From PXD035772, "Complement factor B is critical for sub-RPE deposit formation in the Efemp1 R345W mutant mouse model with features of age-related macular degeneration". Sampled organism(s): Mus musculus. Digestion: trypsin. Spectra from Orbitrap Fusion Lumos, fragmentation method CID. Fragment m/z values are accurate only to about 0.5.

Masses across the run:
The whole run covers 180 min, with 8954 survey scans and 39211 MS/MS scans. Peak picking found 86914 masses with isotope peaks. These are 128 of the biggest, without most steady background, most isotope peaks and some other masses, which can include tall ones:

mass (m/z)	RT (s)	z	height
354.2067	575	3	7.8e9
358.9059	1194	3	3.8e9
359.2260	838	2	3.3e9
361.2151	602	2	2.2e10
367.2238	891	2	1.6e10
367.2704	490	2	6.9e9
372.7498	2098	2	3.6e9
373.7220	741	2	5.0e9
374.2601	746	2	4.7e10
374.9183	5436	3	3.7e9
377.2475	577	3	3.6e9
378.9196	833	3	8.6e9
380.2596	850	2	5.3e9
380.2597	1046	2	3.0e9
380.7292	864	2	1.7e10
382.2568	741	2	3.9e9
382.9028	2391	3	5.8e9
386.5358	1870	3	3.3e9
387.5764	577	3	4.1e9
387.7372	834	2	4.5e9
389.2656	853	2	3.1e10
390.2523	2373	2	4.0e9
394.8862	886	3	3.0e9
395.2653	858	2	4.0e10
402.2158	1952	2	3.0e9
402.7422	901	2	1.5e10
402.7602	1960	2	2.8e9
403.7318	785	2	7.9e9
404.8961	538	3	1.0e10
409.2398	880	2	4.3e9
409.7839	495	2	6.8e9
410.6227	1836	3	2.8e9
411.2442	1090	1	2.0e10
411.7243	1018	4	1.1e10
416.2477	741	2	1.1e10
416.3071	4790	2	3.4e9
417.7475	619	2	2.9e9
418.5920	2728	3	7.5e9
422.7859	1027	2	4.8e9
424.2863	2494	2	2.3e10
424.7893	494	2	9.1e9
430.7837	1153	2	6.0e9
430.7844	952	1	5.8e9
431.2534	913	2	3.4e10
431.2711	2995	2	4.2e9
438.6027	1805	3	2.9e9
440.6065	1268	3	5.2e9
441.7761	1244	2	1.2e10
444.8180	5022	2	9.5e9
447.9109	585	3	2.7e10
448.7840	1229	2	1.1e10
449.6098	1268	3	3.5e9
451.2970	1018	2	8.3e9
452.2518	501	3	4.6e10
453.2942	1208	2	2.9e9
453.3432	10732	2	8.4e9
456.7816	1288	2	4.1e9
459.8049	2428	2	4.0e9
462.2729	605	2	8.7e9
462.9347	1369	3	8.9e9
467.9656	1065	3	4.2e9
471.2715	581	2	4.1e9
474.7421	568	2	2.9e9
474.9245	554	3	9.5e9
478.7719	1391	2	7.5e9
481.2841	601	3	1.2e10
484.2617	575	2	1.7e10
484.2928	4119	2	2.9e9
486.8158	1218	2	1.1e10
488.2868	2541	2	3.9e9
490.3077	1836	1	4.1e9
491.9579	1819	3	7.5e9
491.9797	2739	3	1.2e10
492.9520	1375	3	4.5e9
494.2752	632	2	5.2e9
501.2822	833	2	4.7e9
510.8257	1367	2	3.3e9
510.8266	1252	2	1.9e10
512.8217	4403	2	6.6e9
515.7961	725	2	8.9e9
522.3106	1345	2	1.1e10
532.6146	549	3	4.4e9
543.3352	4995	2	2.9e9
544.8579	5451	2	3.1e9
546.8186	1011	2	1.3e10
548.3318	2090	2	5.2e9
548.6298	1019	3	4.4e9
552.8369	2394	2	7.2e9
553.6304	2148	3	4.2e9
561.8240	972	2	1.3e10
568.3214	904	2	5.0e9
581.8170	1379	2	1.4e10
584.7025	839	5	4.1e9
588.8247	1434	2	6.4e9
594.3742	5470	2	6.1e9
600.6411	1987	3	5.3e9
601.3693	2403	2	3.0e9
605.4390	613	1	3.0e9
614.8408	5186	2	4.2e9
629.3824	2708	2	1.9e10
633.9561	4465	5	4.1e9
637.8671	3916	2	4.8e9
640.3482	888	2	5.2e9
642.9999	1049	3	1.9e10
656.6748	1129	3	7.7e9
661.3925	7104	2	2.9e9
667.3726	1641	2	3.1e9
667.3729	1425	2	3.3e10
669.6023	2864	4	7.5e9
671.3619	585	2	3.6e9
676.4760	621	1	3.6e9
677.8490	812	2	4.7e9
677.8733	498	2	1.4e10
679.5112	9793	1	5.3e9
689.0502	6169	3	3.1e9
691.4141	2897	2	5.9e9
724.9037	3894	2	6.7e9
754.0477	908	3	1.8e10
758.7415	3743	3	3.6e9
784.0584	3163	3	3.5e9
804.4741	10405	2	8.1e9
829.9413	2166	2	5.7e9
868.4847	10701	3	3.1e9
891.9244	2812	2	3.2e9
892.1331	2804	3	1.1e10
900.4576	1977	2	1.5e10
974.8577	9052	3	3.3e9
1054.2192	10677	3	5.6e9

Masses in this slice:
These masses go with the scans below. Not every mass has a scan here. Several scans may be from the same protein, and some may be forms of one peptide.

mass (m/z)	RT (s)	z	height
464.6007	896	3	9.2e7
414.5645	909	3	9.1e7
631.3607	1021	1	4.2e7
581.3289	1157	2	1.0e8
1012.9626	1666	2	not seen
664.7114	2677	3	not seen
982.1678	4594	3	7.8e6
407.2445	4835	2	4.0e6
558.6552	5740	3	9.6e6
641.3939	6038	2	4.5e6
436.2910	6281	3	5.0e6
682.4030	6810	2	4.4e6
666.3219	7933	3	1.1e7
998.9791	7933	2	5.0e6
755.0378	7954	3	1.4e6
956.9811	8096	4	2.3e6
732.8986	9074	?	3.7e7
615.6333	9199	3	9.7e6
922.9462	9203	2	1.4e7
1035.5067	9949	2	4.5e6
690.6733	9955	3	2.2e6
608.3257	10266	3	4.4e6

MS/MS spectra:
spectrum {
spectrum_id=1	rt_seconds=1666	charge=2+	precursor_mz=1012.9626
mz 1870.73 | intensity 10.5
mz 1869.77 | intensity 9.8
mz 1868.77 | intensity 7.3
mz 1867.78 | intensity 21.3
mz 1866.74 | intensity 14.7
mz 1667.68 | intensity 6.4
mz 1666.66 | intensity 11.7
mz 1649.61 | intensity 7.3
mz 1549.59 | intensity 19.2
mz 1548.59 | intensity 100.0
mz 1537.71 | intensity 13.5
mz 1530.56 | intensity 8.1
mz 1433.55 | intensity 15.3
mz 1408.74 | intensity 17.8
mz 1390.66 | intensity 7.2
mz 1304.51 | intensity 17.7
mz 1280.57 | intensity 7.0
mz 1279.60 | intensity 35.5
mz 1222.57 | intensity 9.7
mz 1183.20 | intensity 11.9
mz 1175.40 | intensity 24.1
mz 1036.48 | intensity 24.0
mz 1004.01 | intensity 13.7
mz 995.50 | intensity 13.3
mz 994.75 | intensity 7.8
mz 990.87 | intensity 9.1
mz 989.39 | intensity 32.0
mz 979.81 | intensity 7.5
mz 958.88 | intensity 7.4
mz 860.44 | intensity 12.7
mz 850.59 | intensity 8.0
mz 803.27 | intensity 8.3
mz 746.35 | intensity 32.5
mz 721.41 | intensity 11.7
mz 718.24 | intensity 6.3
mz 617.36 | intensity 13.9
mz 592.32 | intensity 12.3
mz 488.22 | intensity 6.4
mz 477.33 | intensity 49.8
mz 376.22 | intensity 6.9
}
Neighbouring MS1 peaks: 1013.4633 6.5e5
Best match: (tmt)-EEEEGGEGEEEDTK(tmt)
Posterior probability: 99%
From: Neurofilament light polypeptide (Nefl, P08551)
Labelled peaks: 376.22 y1 +K(tmt), 477.33 y2 +T, 592.32 y3 +D, 721.41 y4 +E, 850.59 y5 +E, 1036.48 y7 +GE, 1222.57 y9 +GE, 1279.60 y10 +G, 1408.74 y11 +E, 1537.71 y12 +E, 1666.66 y13 +E, 488.22 b2 +(tmt)-EE, 617.36 b3 +E, 746.35 b4 +E, 803.27 b5 +G, 860.44 b6 +G, 989.39 b7 +E, 1175.40 b9 +GE, 1304.51 b10 +E, 1433.55 b11 +E, 1548.59 b12 +D, 1649.61 b13 +T, 1390.66 y11-H2O, 1530.56 b12-H2O, 718.24 a4, 1004.01 precursor-H2O++, 1280.57 y10 M+1, 1549.59 b12 M+1, 1667.68 y13 M+1

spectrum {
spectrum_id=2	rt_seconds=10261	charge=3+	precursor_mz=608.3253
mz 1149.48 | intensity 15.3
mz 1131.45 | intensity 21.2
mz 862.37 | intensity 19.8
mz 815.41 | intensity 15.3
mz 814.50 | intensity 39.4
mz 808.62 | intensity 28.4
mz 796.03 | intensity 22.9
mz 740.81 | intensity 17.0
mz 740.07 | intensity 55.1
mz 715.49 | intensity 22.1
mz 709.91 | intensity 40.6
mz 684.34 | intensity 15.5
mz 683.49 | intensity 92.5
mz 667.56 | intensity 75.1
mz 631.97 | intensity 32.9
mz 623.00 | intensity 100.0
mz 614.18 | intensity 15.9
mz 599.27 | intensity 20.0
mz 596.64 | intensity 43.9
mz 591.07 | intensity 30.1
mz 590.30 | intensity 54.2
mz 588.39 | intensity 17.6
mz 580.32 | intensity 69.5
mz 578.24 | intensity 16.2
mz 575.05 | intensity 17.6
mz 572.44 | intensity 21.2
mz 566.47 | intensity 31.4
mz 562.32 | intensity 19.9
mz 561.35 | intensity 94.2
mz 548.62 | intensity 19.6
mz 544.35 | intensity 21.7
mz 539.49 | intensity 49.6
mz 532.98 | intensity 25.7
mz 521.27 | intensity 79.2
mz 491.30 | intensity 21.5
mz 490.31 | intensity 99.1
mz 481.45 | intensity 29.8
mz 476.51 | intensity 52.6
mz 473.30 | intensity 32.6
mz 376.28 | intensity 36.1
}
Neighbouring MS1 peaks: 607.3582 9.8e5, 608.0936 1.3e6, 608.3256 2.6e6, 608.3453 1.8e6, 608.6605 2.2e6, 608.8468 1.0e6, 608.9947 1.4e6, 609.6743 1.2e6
Best match: LTEEEFIEGTLANK(tmt)
Posterior probability: 99%
From: Recoverin (Rcvrn, P34057)
Labelled peaks: 376.28 y1 +K(tmt), 490.31 y2 +N, 561.35 y3 +A, 481.45 y7++, 740.81 y11++, 473.30 b4, 862.37 b7 +EFI, 1149.48 b10 +EGT, 631.97 b11++ +L, 667.56 b12++ +A, 544.35 y3-NH3, 796.03 y12-H2O++, 1131.45 b10-H2O, 566.47 b10-H2O++, 623.00 b11-H2O++, 715.49 b13-H2O++, 491.30 y2 M+1, 562.32 y3 M+1

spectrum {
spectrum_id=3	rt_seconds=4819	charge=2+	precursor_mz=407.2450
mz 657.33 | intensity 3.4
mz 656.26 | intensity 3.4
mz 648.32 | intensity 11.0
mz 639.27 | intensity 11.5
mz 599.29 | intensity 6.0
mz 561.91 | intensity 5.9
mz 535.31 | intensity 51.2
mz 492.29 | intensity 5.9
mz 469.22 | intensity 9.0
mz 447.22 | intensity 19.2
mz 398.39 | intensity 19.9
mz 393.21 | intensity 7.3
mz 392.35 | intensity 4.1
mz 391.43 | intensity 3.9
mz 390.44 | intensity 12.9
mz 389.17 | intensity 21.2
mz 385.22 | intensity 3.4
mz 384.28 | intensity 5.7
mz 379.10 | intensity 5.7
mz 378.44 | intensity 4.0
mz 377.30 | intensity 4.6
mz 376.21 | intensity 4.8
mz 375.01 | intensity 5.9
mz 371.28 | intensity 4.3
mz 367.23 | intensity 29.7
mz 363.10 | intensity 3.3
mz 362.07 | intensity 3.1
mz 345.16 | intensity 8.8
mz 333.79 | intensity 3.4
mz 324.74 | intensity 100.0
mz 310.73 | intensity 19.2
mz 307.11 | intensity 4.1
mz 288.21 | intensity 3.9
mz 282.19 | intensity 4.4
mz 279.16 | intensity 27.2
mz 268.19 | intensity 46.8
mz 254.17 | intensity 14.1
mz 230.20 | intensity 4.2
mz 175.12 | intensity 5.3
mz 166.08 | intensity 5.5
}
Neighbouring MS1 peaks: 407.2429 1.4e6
Best match: no confident match

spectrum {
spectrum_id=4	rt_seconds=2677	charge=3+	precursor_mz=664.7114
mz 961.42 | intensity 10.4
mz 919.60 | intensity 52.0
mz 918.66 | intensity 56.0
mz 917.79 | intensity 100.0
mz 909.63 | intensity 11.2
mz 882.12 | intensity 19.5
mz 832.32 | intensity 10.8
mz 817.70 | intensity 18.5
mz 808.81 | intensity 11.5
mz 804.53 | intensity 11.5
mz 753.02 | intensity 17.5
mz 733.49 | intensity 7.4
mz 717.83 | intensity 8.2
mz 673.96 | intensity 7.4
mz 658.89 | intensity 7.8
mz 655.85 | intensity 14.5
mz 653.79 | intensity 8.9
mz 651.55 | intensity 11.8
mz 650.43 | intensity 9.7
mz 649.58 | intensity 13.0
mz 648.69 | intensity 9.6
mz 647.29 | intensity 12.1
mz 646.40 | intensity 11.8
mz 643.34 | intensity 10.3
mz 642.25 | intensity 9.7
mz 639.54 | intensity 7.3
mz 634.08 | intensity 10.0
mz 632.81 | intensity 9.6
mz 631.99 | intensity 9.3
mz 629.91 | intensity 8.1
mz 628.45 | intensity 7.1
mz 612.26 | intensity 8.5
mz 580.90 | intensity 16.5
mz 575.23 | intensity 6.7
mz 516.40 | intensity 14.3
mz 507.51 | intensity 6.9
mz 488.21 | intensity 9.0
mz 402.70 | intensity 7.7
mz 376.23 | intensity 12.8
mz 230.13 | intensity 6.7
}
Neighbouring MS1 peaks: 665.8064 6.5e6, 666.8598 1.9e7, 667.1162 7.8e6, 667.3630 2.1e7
Best match: (tmt)-EESAGEEQVAK(tmt)K(tmt)
Posterior probability: 99%
From: Neurofilament light polypeptide (Nefl, P08551)
Labelled peaks: 376.23 y1 +K(tmt), 733.49 y2 +K(tmt), 804.53 y3 +A, 402.70 y3++, 516.40 y5++ +QV, 580.90 y6++ +E, 673.96 y8++ +GE, 753.02 y10++ +SA, 817.70 y11++ +E, 488.21 b2 +(tmt)-EE, 575.23 b3 +S, 646.40 b4 +A, 832.32 b6 +GE, 961.42 b7 +E, 658.89 precursor-H2O+++

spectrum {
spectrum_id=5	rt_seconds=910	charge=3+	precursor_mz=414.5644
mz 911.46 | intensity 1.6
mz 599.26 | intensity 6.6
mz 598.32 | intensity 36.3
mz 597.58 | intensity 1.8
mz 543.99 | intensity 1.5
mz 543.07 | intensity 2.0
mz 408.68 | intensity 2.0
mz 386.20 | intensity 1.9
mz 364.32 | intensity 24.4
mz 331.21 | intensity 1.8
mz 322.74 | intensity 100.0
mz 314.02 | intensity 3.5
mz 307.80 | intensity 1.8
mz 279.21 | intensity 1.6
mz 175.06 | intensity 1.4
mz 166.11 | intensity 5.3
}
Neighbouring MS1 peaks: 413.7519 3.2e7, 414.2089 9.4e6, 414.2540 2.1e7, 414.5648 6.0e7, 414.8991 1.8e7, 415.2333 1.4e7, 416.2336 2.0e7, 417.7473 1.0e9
Best match: (tmt)-GVPDSPERR
Posterior probability: 99%
From: Glutamate decarboxylase 1 (Gad1, P48318)
Labelled peaks: 175.06 y1 +R, 331.21 y2 +R, 166.11 y2++, 322.74 y5++ +SPE, 386.20 b2 +(tmt)-GV, 598.32 b4 +PD, 911.46 b7 +SPE, 599.26 b4 M+1

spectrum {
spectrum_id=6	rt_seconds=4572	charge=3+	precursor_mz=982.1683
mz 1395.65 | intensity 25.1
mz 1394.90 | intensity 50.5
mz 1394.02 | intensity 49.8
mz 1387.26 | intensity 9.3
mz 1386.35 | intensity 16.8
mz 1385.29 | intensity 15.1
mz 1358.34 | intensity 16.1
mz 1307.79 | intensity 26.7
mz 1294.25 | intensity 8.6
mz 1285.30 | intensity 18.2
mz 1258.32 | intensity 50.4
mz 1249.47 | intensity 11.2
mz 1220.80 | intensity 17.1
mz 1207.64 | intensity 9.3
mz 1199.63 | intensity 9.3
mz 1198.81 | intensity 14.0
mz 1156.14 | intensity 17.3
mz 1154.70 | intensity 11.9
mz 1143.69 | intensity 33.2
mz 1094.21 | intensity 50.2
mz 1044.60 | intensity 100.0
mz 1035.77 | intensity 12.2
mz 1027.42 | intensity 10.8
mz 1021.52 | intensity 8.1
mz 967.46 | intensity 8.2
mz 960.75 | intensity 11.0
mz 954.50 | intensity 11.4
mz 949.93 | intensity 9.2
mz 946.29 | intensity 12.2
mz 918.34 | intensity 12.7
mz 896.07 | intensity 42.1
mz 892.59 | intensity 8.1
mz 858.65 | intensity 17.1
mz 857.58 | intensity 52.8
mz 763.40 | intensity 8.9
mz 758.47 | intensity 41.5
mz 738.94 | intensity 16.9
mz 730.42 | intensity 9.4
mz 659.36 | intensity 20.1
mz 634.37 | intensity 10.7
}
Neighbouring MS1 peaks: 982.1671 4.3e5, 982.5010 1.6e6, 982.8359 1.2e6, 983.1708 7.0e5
Best match: (tmt)-TVTQVVPAEGQENGQREEEEEK(tmt)
Posterior probability: 99%
From: Apoptotic chromatin condensation inducer in the nucleus (Acin1, Q9JIX8)
Labelled peaks: 634.37 y3 +EEK(tmt), 763.40 y4 +E, 892.59 y5 +E, 1021.52 y6 +E, 738.94 y10++, 896.07 y13++ +GQE, 960.75 y14++ +E, 1044.60 y16++ +PA, 1094.21 y17++ +V, 1143.69 y18++ +V, 1207.64 y19++ +Q, 1258.32 y20++ +T, 1307.79 y21++ +V, 659.36 b4, 758.47 b5 +V, 857.58 b6 +V, 954.50 b7 +P, 1154.70 b9 +AE, 1027.42 b17++, 1156.14 b19++ +EE, 1220.80 b20++ +E, 1285.30 b21++ +E, 1198.81 y19-H2O++, 858.65 b6 M+1

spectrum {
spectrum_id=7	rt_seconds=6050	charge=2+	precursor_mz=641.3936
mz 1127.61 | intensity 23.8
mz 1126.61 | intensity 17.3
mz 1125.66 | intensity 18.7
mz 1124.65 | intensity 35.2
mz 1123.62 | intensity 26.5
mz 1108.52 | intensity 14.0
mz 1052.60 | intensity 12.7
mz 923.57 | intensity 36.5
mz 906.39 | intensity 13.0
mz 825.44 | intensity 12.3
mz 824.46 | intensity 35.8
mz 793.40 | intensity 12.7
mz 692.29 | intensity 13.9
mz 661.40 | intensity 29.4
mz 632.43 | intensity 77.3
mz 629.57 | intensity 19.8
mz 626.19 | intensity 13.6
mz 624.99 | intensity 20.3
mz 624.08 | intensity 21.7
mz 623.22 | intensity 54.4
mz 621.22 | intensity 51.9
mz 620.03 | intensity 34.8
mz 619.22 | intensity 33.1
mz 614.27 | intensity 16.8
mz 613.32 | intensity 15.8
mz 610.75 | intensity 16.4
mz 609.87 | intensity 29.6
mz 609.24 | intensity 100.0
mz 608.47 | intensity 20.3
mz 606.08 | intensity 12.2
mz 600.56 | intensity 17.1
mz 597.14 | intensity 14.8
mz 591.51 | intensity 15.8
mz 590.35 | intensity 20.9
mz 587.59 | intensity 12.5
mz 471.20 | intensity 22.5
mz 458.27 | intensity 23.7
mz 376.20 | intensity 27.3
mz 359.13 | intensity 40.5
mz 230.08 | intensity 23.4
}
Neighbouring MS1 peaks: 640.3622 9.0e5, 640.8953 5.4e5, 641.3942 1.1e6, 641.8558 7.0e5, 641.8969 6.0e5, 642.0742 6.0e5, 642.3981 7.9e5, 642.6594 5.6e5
Best match: (tmt)-EVYATLK(tmt)
Posterior probability: 98%
From: Tyrosine 3-monooxygenase (Th, P24529)
Labelled peaks: 376.20 y1 +K(tmt), 590.35 y3 +TL, 661.40 y4 +A, 824.46 y5 +Y, 923.57 y6 +V, 359.13 b1 +(tmt)-E, 458.27 b2 +V, 621.22 b3 +Y, 692.29 b4 +A, 793.40 b5 +T, 906.39 b6 +L, 632.43 precursor-H2O++, 825.44 y5 M+1

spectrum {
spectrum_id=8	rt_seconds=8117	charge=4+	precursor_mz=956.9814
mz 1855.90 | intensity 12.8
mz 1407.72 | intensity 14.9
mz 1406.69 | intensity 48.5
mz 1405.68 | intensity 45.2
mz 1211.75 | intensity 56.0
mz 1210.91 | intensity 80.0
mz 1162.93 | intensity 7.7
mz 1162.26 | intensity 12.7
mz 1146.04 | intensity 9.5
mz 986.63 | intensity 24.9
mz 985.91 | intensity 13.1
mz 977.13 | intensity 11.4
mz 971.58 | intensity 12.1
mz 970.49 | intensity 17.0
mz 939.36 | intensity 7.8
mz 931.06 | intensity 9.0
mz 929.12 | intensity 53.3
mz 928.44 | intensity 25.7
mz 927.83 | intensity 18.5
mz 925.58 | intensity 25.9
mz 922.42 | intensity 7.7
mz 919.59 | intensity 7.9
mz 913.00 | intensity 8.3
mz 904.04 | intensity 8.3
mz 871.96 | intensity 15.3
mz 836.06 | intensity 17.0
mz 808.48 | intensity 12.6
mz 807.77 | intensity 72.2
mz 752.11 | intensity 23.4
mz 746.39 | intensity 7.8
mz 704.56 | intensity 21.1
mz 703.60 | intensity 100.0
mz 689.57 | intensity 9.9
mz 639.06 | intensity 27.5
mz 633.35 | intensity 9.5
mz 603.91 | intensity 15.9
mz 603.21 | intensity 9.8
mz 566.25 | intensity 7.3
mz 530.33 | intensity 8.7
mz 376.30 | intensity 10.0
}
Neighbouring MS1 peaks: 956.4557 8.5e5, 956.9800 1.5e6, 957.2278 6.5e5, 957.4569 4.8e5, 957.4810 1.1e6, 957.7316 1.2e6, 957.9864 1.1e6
Best match: (tmt)-K(tmt)C(cam)EAEEAEPPAATQPQTSETQISHLLESER
Posterior probability: 90%
From: Apoptotic chromatin condensation inducer in the nucleus (Acin1, Q9JIX8)
Labelled peaks: 633.35 y5, 746.39 y6 +L, 970.49 y8 +SH, 928.44 y16++, 1162.26 y21++, 1210.91 y22++ +P, 807.77 y22+++, 603.21 b6++, 639.06 b7++ +A, 1405.68 b8 +E, 703.60 b8++, 752.11 b9++ +P, 836.06 b11++ +PA, 922.42 b13++ +AT, 985.91 b14++ +Q, 971.58 y8 M+1, 1406.69 b8 M+1

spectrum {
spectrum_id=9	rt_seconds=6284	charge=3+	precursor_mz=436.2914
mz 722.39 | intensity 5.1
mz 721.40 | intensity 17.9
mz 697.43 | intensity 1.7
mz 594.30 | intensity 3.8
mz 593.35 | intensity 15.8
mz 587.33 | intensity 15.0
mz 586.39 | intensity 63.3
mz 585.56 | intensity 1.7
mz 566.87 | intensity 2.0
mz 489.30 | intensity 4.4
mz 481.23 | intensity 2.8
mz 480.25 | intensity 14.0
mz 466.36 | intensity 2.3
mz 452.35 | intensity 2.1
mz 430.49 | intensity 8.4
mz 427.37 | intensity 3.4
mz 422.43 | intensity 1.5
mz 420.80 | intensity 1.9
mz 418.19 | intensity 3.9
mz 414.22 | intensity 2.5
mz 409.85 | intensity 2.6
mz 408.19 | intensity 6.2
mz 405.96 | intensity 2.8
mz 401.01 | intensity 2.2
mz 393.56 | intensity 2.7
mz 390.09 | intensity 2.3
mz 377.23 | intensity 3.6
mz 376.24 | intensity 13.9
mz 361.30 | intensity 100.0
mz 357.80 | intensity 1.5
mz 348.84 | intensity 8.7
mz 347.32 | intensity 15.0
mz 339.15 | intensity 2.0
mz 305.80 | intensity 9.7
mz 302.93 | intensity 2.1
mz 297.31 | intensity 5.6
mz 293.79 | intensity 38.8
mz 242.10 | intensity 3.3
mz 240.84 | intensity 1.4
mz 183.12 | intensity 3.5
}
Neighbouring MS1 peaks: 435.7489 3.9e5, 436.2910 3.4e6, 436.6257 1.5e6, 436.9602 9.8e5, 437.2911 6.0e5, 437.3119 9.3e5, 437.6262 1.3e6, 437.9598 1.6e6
Best match: (tmt)-LHLQPIK(tmt)
Posterior probability: 60%
Other possibilities: (tmt)-LHLQPLK(tmt) [35%]
These differ only by I and L, which have the same mass.
From: Ryanodine receptor 1 (Ryr1, E9PZQ0)
Labelled peaks under the best match: 376.24 y1 +K(tmt), 489.30 y2 +I, 586.39 y3 +P, 293.79 y3++, 414.22 y5++ +LQ, 480.25 b2 +(tmt)-LH, 593.35 b3 +L, 297.31 b3++, 721.40 b4 +Q, 361.30 b4++, 409.85 b5++ +P, 466.36 b6++ +I, 452.35 a2, 430.49 precursor-H2O+++, 377.23 y1 M+1, 481.23 b2 M+1, 587.33 y3 M+1, 594.30 b3 M+1, 722.39 b4 M+1

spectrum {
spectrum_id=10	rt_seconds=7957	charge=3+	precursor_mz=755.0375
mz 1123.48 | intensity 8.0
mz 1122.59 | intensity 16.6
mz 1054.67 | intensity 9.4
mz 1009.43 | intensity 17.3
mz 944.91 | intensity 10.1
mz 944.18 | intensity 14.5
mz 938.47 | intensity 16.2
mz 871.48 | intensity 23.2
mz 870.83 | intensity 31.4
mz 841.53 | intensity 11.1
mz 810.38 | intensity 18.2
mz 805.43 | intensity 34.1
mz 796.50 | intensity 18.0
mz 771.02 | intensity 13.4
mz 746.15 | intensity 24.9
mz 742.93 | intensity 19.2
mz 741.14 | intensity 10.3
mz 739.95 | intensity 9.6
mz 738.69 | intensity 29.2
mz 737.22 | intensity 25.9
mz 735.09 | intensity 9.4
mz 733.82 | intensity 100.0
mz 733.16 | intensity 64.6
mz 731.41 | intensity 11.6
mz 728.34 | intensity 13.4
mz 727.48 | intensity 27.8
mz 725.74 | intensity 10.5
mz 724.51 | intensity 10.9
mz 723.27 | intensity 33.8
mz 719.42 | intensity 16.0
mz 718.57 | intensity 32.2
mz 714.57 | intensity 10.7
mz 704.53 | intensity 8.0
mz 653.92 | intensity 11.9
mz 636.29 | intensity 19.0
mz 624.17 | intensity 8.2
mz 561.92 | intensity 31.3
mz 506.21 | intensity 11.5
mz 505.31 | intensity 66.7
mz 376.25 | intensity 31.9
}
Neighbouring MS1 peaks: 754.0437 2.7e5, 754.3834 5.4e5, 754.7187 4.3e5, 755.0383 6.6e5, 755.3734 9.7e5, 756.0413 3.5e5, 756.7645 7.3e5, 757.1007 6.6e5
Best match: (tmt)-ISEDTYALDSESSMEK(tmt)
Posterior probability: 99%
From: Pescadillo homolog (Pes1, Q9EQ61)
Labelled peaks: 376.25 y1 +K(tmt), 505.31 y2 +E, 636.29 y3 +M, 723.27 y4 +S, 810.38 y5 +S, 938.47 b6, 1009.43 b7 +A, 1122.59 b8 +L, 561.92 b8++, 727.48 b11++ +DSE, 771.02 b12++ +S, 944.91 b15++ +SME, 653.92 b10-H2O++, 718.57 b11-H2O++, 805.43 b13-H2O++, 870.83 b14-H2O++, 506.21 y2 M+1, 1123.48 b8 M+1

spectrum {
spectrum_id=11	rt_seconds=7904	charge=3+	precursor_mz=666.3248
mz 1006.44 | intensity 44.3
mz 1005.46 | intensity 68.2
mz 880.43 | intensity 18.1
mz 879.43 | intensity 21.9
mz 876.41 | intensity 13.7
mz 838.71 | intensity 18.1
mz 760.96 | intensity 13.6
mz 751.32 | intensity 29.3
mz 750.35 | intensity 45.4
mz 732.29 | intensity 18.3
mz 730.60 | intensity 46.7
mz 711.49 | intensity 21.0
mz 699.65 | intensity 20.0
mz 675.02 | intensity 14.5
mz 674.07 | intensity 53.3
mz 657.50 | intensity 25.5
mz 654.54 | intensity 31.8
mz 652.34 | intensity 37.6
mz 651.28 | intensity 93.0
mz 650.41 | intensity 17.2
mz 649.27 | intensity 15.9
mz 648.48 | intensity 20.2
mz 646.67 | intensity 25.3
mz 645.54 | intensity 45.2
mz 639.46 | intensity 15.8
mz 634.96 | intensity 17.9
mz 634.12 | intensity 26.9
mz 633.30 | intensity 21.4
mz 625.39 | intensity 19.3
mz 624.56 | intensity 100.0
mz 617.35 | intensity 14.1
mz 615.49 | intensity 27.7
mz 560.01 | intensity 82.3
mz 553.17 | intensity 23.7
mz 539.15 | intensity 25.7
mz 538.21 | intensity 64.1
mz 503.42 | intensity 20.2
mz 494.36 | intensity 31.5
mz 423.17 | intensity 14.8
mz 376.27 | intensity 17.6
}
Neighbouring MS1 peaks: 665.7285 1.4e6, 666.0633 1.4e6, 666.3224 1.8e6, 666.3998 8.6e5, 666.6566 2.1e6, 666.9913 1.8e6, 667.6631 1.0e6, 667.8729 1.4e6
Best match: (tmt)-C(cam)NLDGSELEVIDTM(ox)R
Posterior probability: 99%
From: Prolow-density lipoprotein receptor-related protein 1 (Lrp1, Q91ZX7)
Labelled peaks: 423.17 y3 +TM(ox)R, 538.21 y4 +D, 651.28 y5 +I, 750.35 y6 +V, 879.43 y7 +E, 617.35 b3 +(tmt)-C(cam)NL, 732.29 b4 +D, 876.41 b6 +GS, 1005.46 b7 +E, 503.42 b7++, 560.01 b8++ +L, 624.56 b9++ +E, 674.07 b10++ +V, 730.60 b11++ +I, 838.71 b13++ +DT, 494.36 b7-H2O++, 615.49 b9-H2O++, 633.30 y11++ or y5-H2O, 539.15 y4 M+1, 652.34 y5 M+1, 1006.44 b7 M+1

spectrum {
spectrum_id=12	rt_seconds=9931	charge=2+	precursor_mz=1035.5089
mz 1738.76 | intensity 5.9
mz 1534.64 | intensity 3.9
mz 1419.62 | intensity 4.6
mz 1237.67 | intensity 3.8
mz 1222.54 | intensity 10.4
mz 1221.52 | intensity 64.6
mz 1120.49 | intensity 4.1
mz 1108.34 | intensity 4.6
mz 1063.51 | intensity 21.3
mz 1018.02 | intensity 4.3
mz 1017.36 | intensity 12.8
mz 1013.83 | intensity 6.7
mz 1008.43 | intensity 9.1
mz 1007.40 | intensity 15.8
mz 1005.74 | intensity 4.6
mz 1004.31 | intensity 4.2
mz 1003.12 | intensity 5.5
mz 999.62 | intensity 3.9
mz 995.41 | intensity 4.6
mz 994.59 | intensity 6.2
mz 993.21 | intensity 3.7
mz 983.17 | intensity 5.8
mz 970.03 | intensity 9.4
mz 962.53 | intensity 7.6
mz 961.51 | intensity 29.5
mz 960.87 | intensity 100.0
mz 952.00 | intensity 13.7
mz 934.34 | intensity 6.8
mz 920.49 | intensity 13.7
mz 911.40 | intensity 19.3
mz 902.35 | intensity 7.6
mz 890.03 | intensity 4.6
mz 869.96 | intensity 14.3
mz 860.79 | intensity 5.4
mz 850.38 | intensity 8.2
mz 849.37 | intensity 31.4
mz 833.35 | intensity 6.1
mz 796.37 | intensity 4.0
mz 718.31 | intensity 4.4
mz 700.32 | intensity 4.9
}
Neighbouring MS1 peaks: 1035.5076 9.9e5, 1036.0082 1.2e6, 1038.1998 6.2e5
Best match: (tmt)-AASADSTTEGTPTDGFTVL
Posterior probability: 90%
From: Core histone macro-H2A.1 (Macroh2a1, Q9QZQ8)
Labelled peaks: 849.37 y8, 1007.40 y10 +GT, 1237.67 y12 +TE, 833.35 b7, 934.34 b8 +T, 1063.51 b9 +E, 1120.49 b10 +G, 1221.52 b11 +T, 1419.62 b13 +PT, 1534.64 b14 +D, 1738.76 b16 +GF, 850.38 y8 M+1, 1008.43 y10 M+1, 1222.54 b11 M+1

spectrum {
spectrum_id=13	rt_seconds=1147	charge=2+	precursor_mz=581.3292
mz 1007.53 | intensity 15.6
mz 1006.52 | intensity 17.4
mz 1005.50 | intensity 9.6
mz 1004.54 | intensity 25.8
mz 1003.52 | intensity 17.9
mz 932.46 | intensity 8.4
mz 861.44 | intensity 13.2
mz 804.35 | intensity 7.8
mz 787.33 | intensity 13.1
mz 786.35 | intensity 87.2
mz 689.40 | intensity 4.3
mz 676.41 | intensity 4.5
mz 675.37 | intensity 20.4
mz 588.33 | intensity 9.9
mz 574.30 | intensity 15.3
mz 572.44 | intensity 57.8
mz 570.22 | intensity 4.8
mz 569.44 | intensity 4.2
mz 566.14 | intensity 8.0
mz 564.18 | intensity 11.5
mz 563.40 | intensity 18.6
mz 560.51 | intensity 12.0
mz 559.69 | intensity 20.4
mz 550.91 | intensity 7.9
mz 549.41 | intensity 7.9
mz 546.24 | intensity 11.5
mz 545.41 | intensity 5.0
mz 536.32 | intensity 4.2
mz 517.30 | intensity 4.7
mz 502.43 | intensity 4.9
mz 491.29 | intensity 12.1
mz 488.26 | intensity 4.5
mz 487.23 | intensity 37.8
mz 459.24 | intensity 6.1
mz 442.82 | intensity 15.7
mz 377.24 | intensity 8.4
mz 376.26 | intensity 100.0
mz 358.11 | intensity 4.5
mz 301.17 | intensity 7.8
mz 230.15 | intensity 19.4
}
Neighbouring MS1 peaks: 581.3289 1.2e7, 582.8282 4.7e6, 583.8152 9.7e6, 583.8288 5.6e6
Best match: (tmt)-AGESPDK(tmt)
Posterior probability: 99%
From: Angiopoietin-related protein 2 (Angptl2, Q9R045)
Labelled peaks: 376.26 y1 +K(tmt), 491.29 y2 +D, 588.33 y3 +P, 675.37 y4 +S, 804.35 y5 +E, 861.44 y6 +G, 301.17 b1 +(tmt)-A, 487.23 b3 +GE, 574.30 b4 +S, 786.35 b6 +PD, 459.24 a3, 572.44 precursor-H2O++, 377.24 y1 M+1, 488.26 b3 M+1, 676.41 y4 M+1, 787.33 b6 M+1

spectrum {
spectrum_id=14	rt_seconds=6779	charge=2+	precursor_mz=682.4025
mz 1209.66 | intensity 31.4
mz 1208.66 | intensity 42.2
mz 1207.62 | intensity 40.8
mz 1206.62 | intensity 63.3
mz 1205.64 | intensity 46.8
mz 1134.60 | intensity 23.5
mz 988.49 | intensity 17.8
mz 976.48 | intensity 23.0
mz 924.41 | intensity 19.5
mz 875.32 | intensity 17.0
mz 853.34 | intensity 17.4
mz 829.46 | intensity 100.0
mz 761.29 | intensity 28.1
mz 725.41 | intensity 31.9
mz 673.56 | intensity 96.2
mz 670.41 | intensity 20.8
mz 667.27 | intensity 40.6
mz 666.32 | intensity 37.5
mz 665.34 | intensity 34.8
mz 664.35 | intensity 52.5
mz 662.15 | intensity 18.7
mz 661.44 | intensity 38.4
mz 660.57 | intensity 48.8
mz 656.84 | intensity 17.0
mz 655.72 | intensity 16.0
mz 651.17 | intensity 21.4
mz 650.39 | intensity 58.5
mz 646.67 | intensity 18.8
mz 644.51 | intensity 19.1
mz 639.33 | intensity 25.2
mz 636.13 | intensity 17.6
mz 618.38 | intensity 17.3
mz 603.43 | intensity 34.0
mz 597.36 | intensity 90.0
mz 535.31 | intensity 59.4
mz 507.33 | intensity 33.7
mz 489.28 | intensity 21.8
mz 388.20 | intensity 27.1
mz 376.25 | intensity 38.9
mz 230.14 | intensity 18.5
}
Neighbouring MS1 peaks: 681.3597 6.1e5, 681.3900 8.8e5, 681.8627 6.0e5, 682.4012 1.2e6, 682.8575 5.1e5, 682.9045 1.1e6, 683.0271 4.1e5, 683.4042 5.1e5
Best match: (tmt)-GTFPENLK(tmt)
Posterior probability: 98%
From: H-2 class II histocompatibility antigen gamma chain (Cd74, P04441)
Labelled peaks: 376.25 y1 +K(tmt), 489.28 y2 +L, 603.43 y3 +N, 829.46 y5 +PE, 976.48 y6 +F, 388.20 b2 +(tmt)-GT, 535.31 b3 +F, 761.29 b5 +PE, 875.32 b6 +N, 988.49 b7 +L, 507.33 a3, 673.56 precursor-H2O++

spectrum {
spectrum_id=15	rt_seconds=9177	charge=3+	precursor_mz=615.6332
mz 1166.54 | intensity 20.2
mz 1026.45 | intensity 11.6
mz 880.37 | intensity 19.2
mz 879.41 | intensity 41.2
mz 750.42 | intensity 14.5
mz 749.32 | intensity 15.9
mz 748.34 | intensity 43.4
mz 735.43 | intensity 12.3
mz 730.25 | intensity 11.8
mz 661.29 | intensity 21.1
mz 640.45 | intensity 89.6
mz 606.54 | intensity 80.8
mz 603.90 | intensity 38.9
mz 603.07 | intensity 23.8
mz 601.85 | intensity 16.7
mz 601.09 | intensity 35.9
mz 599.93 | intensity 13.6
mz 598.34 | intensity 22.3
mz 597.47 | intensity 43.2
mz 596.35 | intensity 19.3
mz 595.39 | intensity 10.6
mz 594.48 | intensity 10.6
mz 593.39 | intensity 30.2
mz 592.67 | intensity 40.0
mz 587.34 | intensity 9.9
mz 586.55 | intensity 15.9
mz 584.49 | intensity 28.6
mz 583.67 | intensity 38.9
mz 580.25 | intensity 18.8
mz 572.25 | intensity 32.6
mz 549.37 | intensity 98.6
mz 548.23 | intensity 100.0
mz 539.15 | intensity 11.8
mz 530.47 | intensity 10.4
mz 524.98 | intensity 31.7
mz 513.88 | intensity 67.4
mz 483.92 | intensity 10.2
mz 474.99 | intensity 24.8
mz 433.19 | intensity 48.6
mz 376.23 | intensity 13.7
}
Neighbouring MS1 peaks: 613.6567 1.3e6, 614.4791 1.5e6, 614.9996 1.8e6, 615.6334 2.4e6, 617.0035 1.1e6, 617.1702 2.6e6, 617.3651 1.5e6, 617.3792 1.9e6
Best match: (tmt)-EDYIEFASLDGSNR
Posterior probability: 99%
From: Prolow-density lipoprotein receptor-related protein 1 (Lrp1, Q91ZX7)
Labelled peaks: 376.23 y3 +SNR, 433.19 y4 +G, 548.23 y5 +D, 661.29 y6 +L, 748.34 y7 +S, 483.92 y9++ +FA, 879.41 b5, 1026.45 b6 +F, 592.67 b8++ +AS, 1166.54 b8-H2O, 583.67 b8-H2O++, 640.45 b9-H2O++, 749.32 y7 M+1, 880.37 b5 M+1

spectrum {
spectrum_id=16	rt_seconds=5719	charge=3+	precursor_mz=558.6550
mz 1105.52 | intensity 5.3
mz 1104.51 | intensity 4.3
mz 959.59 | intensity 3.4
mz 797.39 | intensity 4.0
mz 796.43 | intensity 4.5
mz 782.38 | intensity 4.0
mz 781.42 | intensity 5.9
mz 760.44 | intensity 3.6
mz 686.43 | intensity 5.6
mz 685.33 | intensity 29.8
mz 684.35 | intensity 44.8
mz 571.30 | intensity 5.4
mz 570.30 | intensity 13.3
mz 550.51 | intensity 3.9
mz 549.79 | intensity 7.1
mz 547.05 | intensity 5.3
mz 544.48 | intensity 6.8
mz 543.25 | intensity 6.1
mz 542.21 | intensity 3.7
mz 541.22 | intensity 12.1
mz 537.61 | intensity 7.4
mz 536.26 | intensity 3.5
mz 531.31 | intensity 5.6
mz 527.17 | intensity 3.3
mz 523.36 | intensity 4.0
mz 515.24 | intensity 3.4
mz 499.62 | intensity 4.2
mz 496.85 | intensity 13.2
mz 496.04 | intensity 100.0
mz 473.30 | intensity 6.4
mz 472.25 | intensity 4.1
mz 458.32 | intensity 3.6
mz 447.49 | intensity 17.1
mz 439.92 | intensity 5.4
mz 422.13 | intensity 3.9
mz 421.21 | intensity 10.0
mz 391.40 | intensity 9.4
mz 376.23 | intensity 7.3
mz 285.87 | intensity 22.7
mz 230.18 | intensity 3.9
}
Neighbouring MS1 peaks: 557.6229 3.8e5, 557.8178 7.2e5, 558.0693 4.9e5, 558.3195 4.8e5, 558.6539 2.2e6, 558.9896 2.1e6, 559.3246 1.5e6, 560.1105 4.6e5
Best match: (tmt)-EVPEPPPEPPK(tmt)
Posterior probability: 99%
From: Ryanodine receptor 1 (Ryr1, E9PZQ0)
Labelled peaks: 376.23 y1 +K(tmt), 473.30 y2 +P, 570.30 y3 +P, 285.87 y3++, 796.43 y5 +PE, 447.49 y6++ +P, 496.04 y7++ +P, 458.32 b2 +(tmt)-EV, 684.35 b4 +PE, 781.42 b5 +P, 391.40 b5++, 439.92 b6++ +P, 1104.51 b8 +PE, 571.30 y3 M+1

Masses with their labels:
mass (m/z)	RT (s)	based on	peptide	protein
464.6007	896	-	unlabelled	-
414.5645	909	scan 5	(tmt)-GVPDSPERR	Gad1
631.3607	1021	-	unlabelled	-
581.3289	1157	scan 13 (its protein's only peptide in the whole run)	(tmt)-AGESPDK(tmt)	Angptl2 (rests on one peptide)
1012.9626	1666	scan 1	(tmt)-EEEEGGEGEEEDTK(tmt)	Nefl
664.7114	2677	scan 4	(tmt)-EESAGEEQVAK(tmt)K(tmt)	Nefl
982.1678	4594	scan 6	(tmt)-TVTQVVPAEGQENGQREEEEEK(tmt)	Acin1
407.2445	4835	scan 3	unlabelled	-
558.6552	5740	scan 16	(tmt)-EVPEPPPEPPK(tmt)	Ryr1
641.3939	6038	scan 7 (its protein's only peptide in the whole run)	(tmt)-EVYATLK(tmt)	Th (rests on one peptide)
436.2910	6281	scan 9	(tmt)-LHLQPIK(tmt) (I or L uncertain)	Ryr1
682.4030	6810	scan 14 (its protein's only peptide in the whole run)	(tmt)-GTFPENLK(tmt)	Cd74 (rests on one peptide)
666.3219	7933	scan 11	(tmt)-C(cam)NLDGSELEVIDTM(ox)R	Lrp1
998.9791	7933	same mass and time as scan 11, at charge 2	(tmt)-C(cam)NLDGSELEVIDTM(ox)R	Lrp1
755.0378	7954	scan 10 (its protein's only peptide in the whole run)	(tmt)-ISEDTYALDSESSMEK(tmt)	Pes1 (rests on one peptide)
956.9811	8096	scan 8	(tmt)-K(tmt)C(cam)EAEEAEPPAATQPQTSETQISHLLESER	Acin1
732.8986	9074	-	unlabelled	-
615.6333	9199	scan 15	(tmt)-EDYIEFASLDGSNR	Lrp1
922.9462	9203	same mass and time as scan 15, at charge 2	(tmt)-EDYIEFASLDGSNR	Lrp1
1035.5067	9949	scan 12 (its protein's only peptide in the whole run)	(tmt)-AASADSTTEGTPTDGFTVL	Macroh2a1 (rests on one peptide)
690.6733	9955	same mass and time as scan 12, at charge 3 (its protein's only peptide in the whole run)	(tmt)-AASADSTTEGTPTDGFTVL	Macroh2a1 (rests on one peptide)
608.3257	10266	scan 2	LTEEEFIEGTLANK(tmt)	Rcvrn

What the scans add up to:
- Scans 1 and 4: 2 peptides of Neurofilament light polypeptide (Nefl, P08551). These scans cover residues 508-521 and 530-541 of its 543 residues.
- Scans 6 and 8: 2 peptides of Apoptotic chromatin condensation inducer in the nucleus (Acin1, Q9JIX8). These scans cover residues 732-761 and 920-941 of its 1338 residues.
- Scans 9 and 16: 2 peptides of Ryanodine receptor 1 (Ryr1, E9PZQ0). These scans cover residues 822-828 and 4507-4517 of its 5035 residues.
- Scans 11 and 15: 2 peptides of Prolow-density lipoprotein receptor-related protein 1 (Lrp1, Q91ZX7). These scans cover residues 1770-1784 and 3211-3224 of its 4545 residues.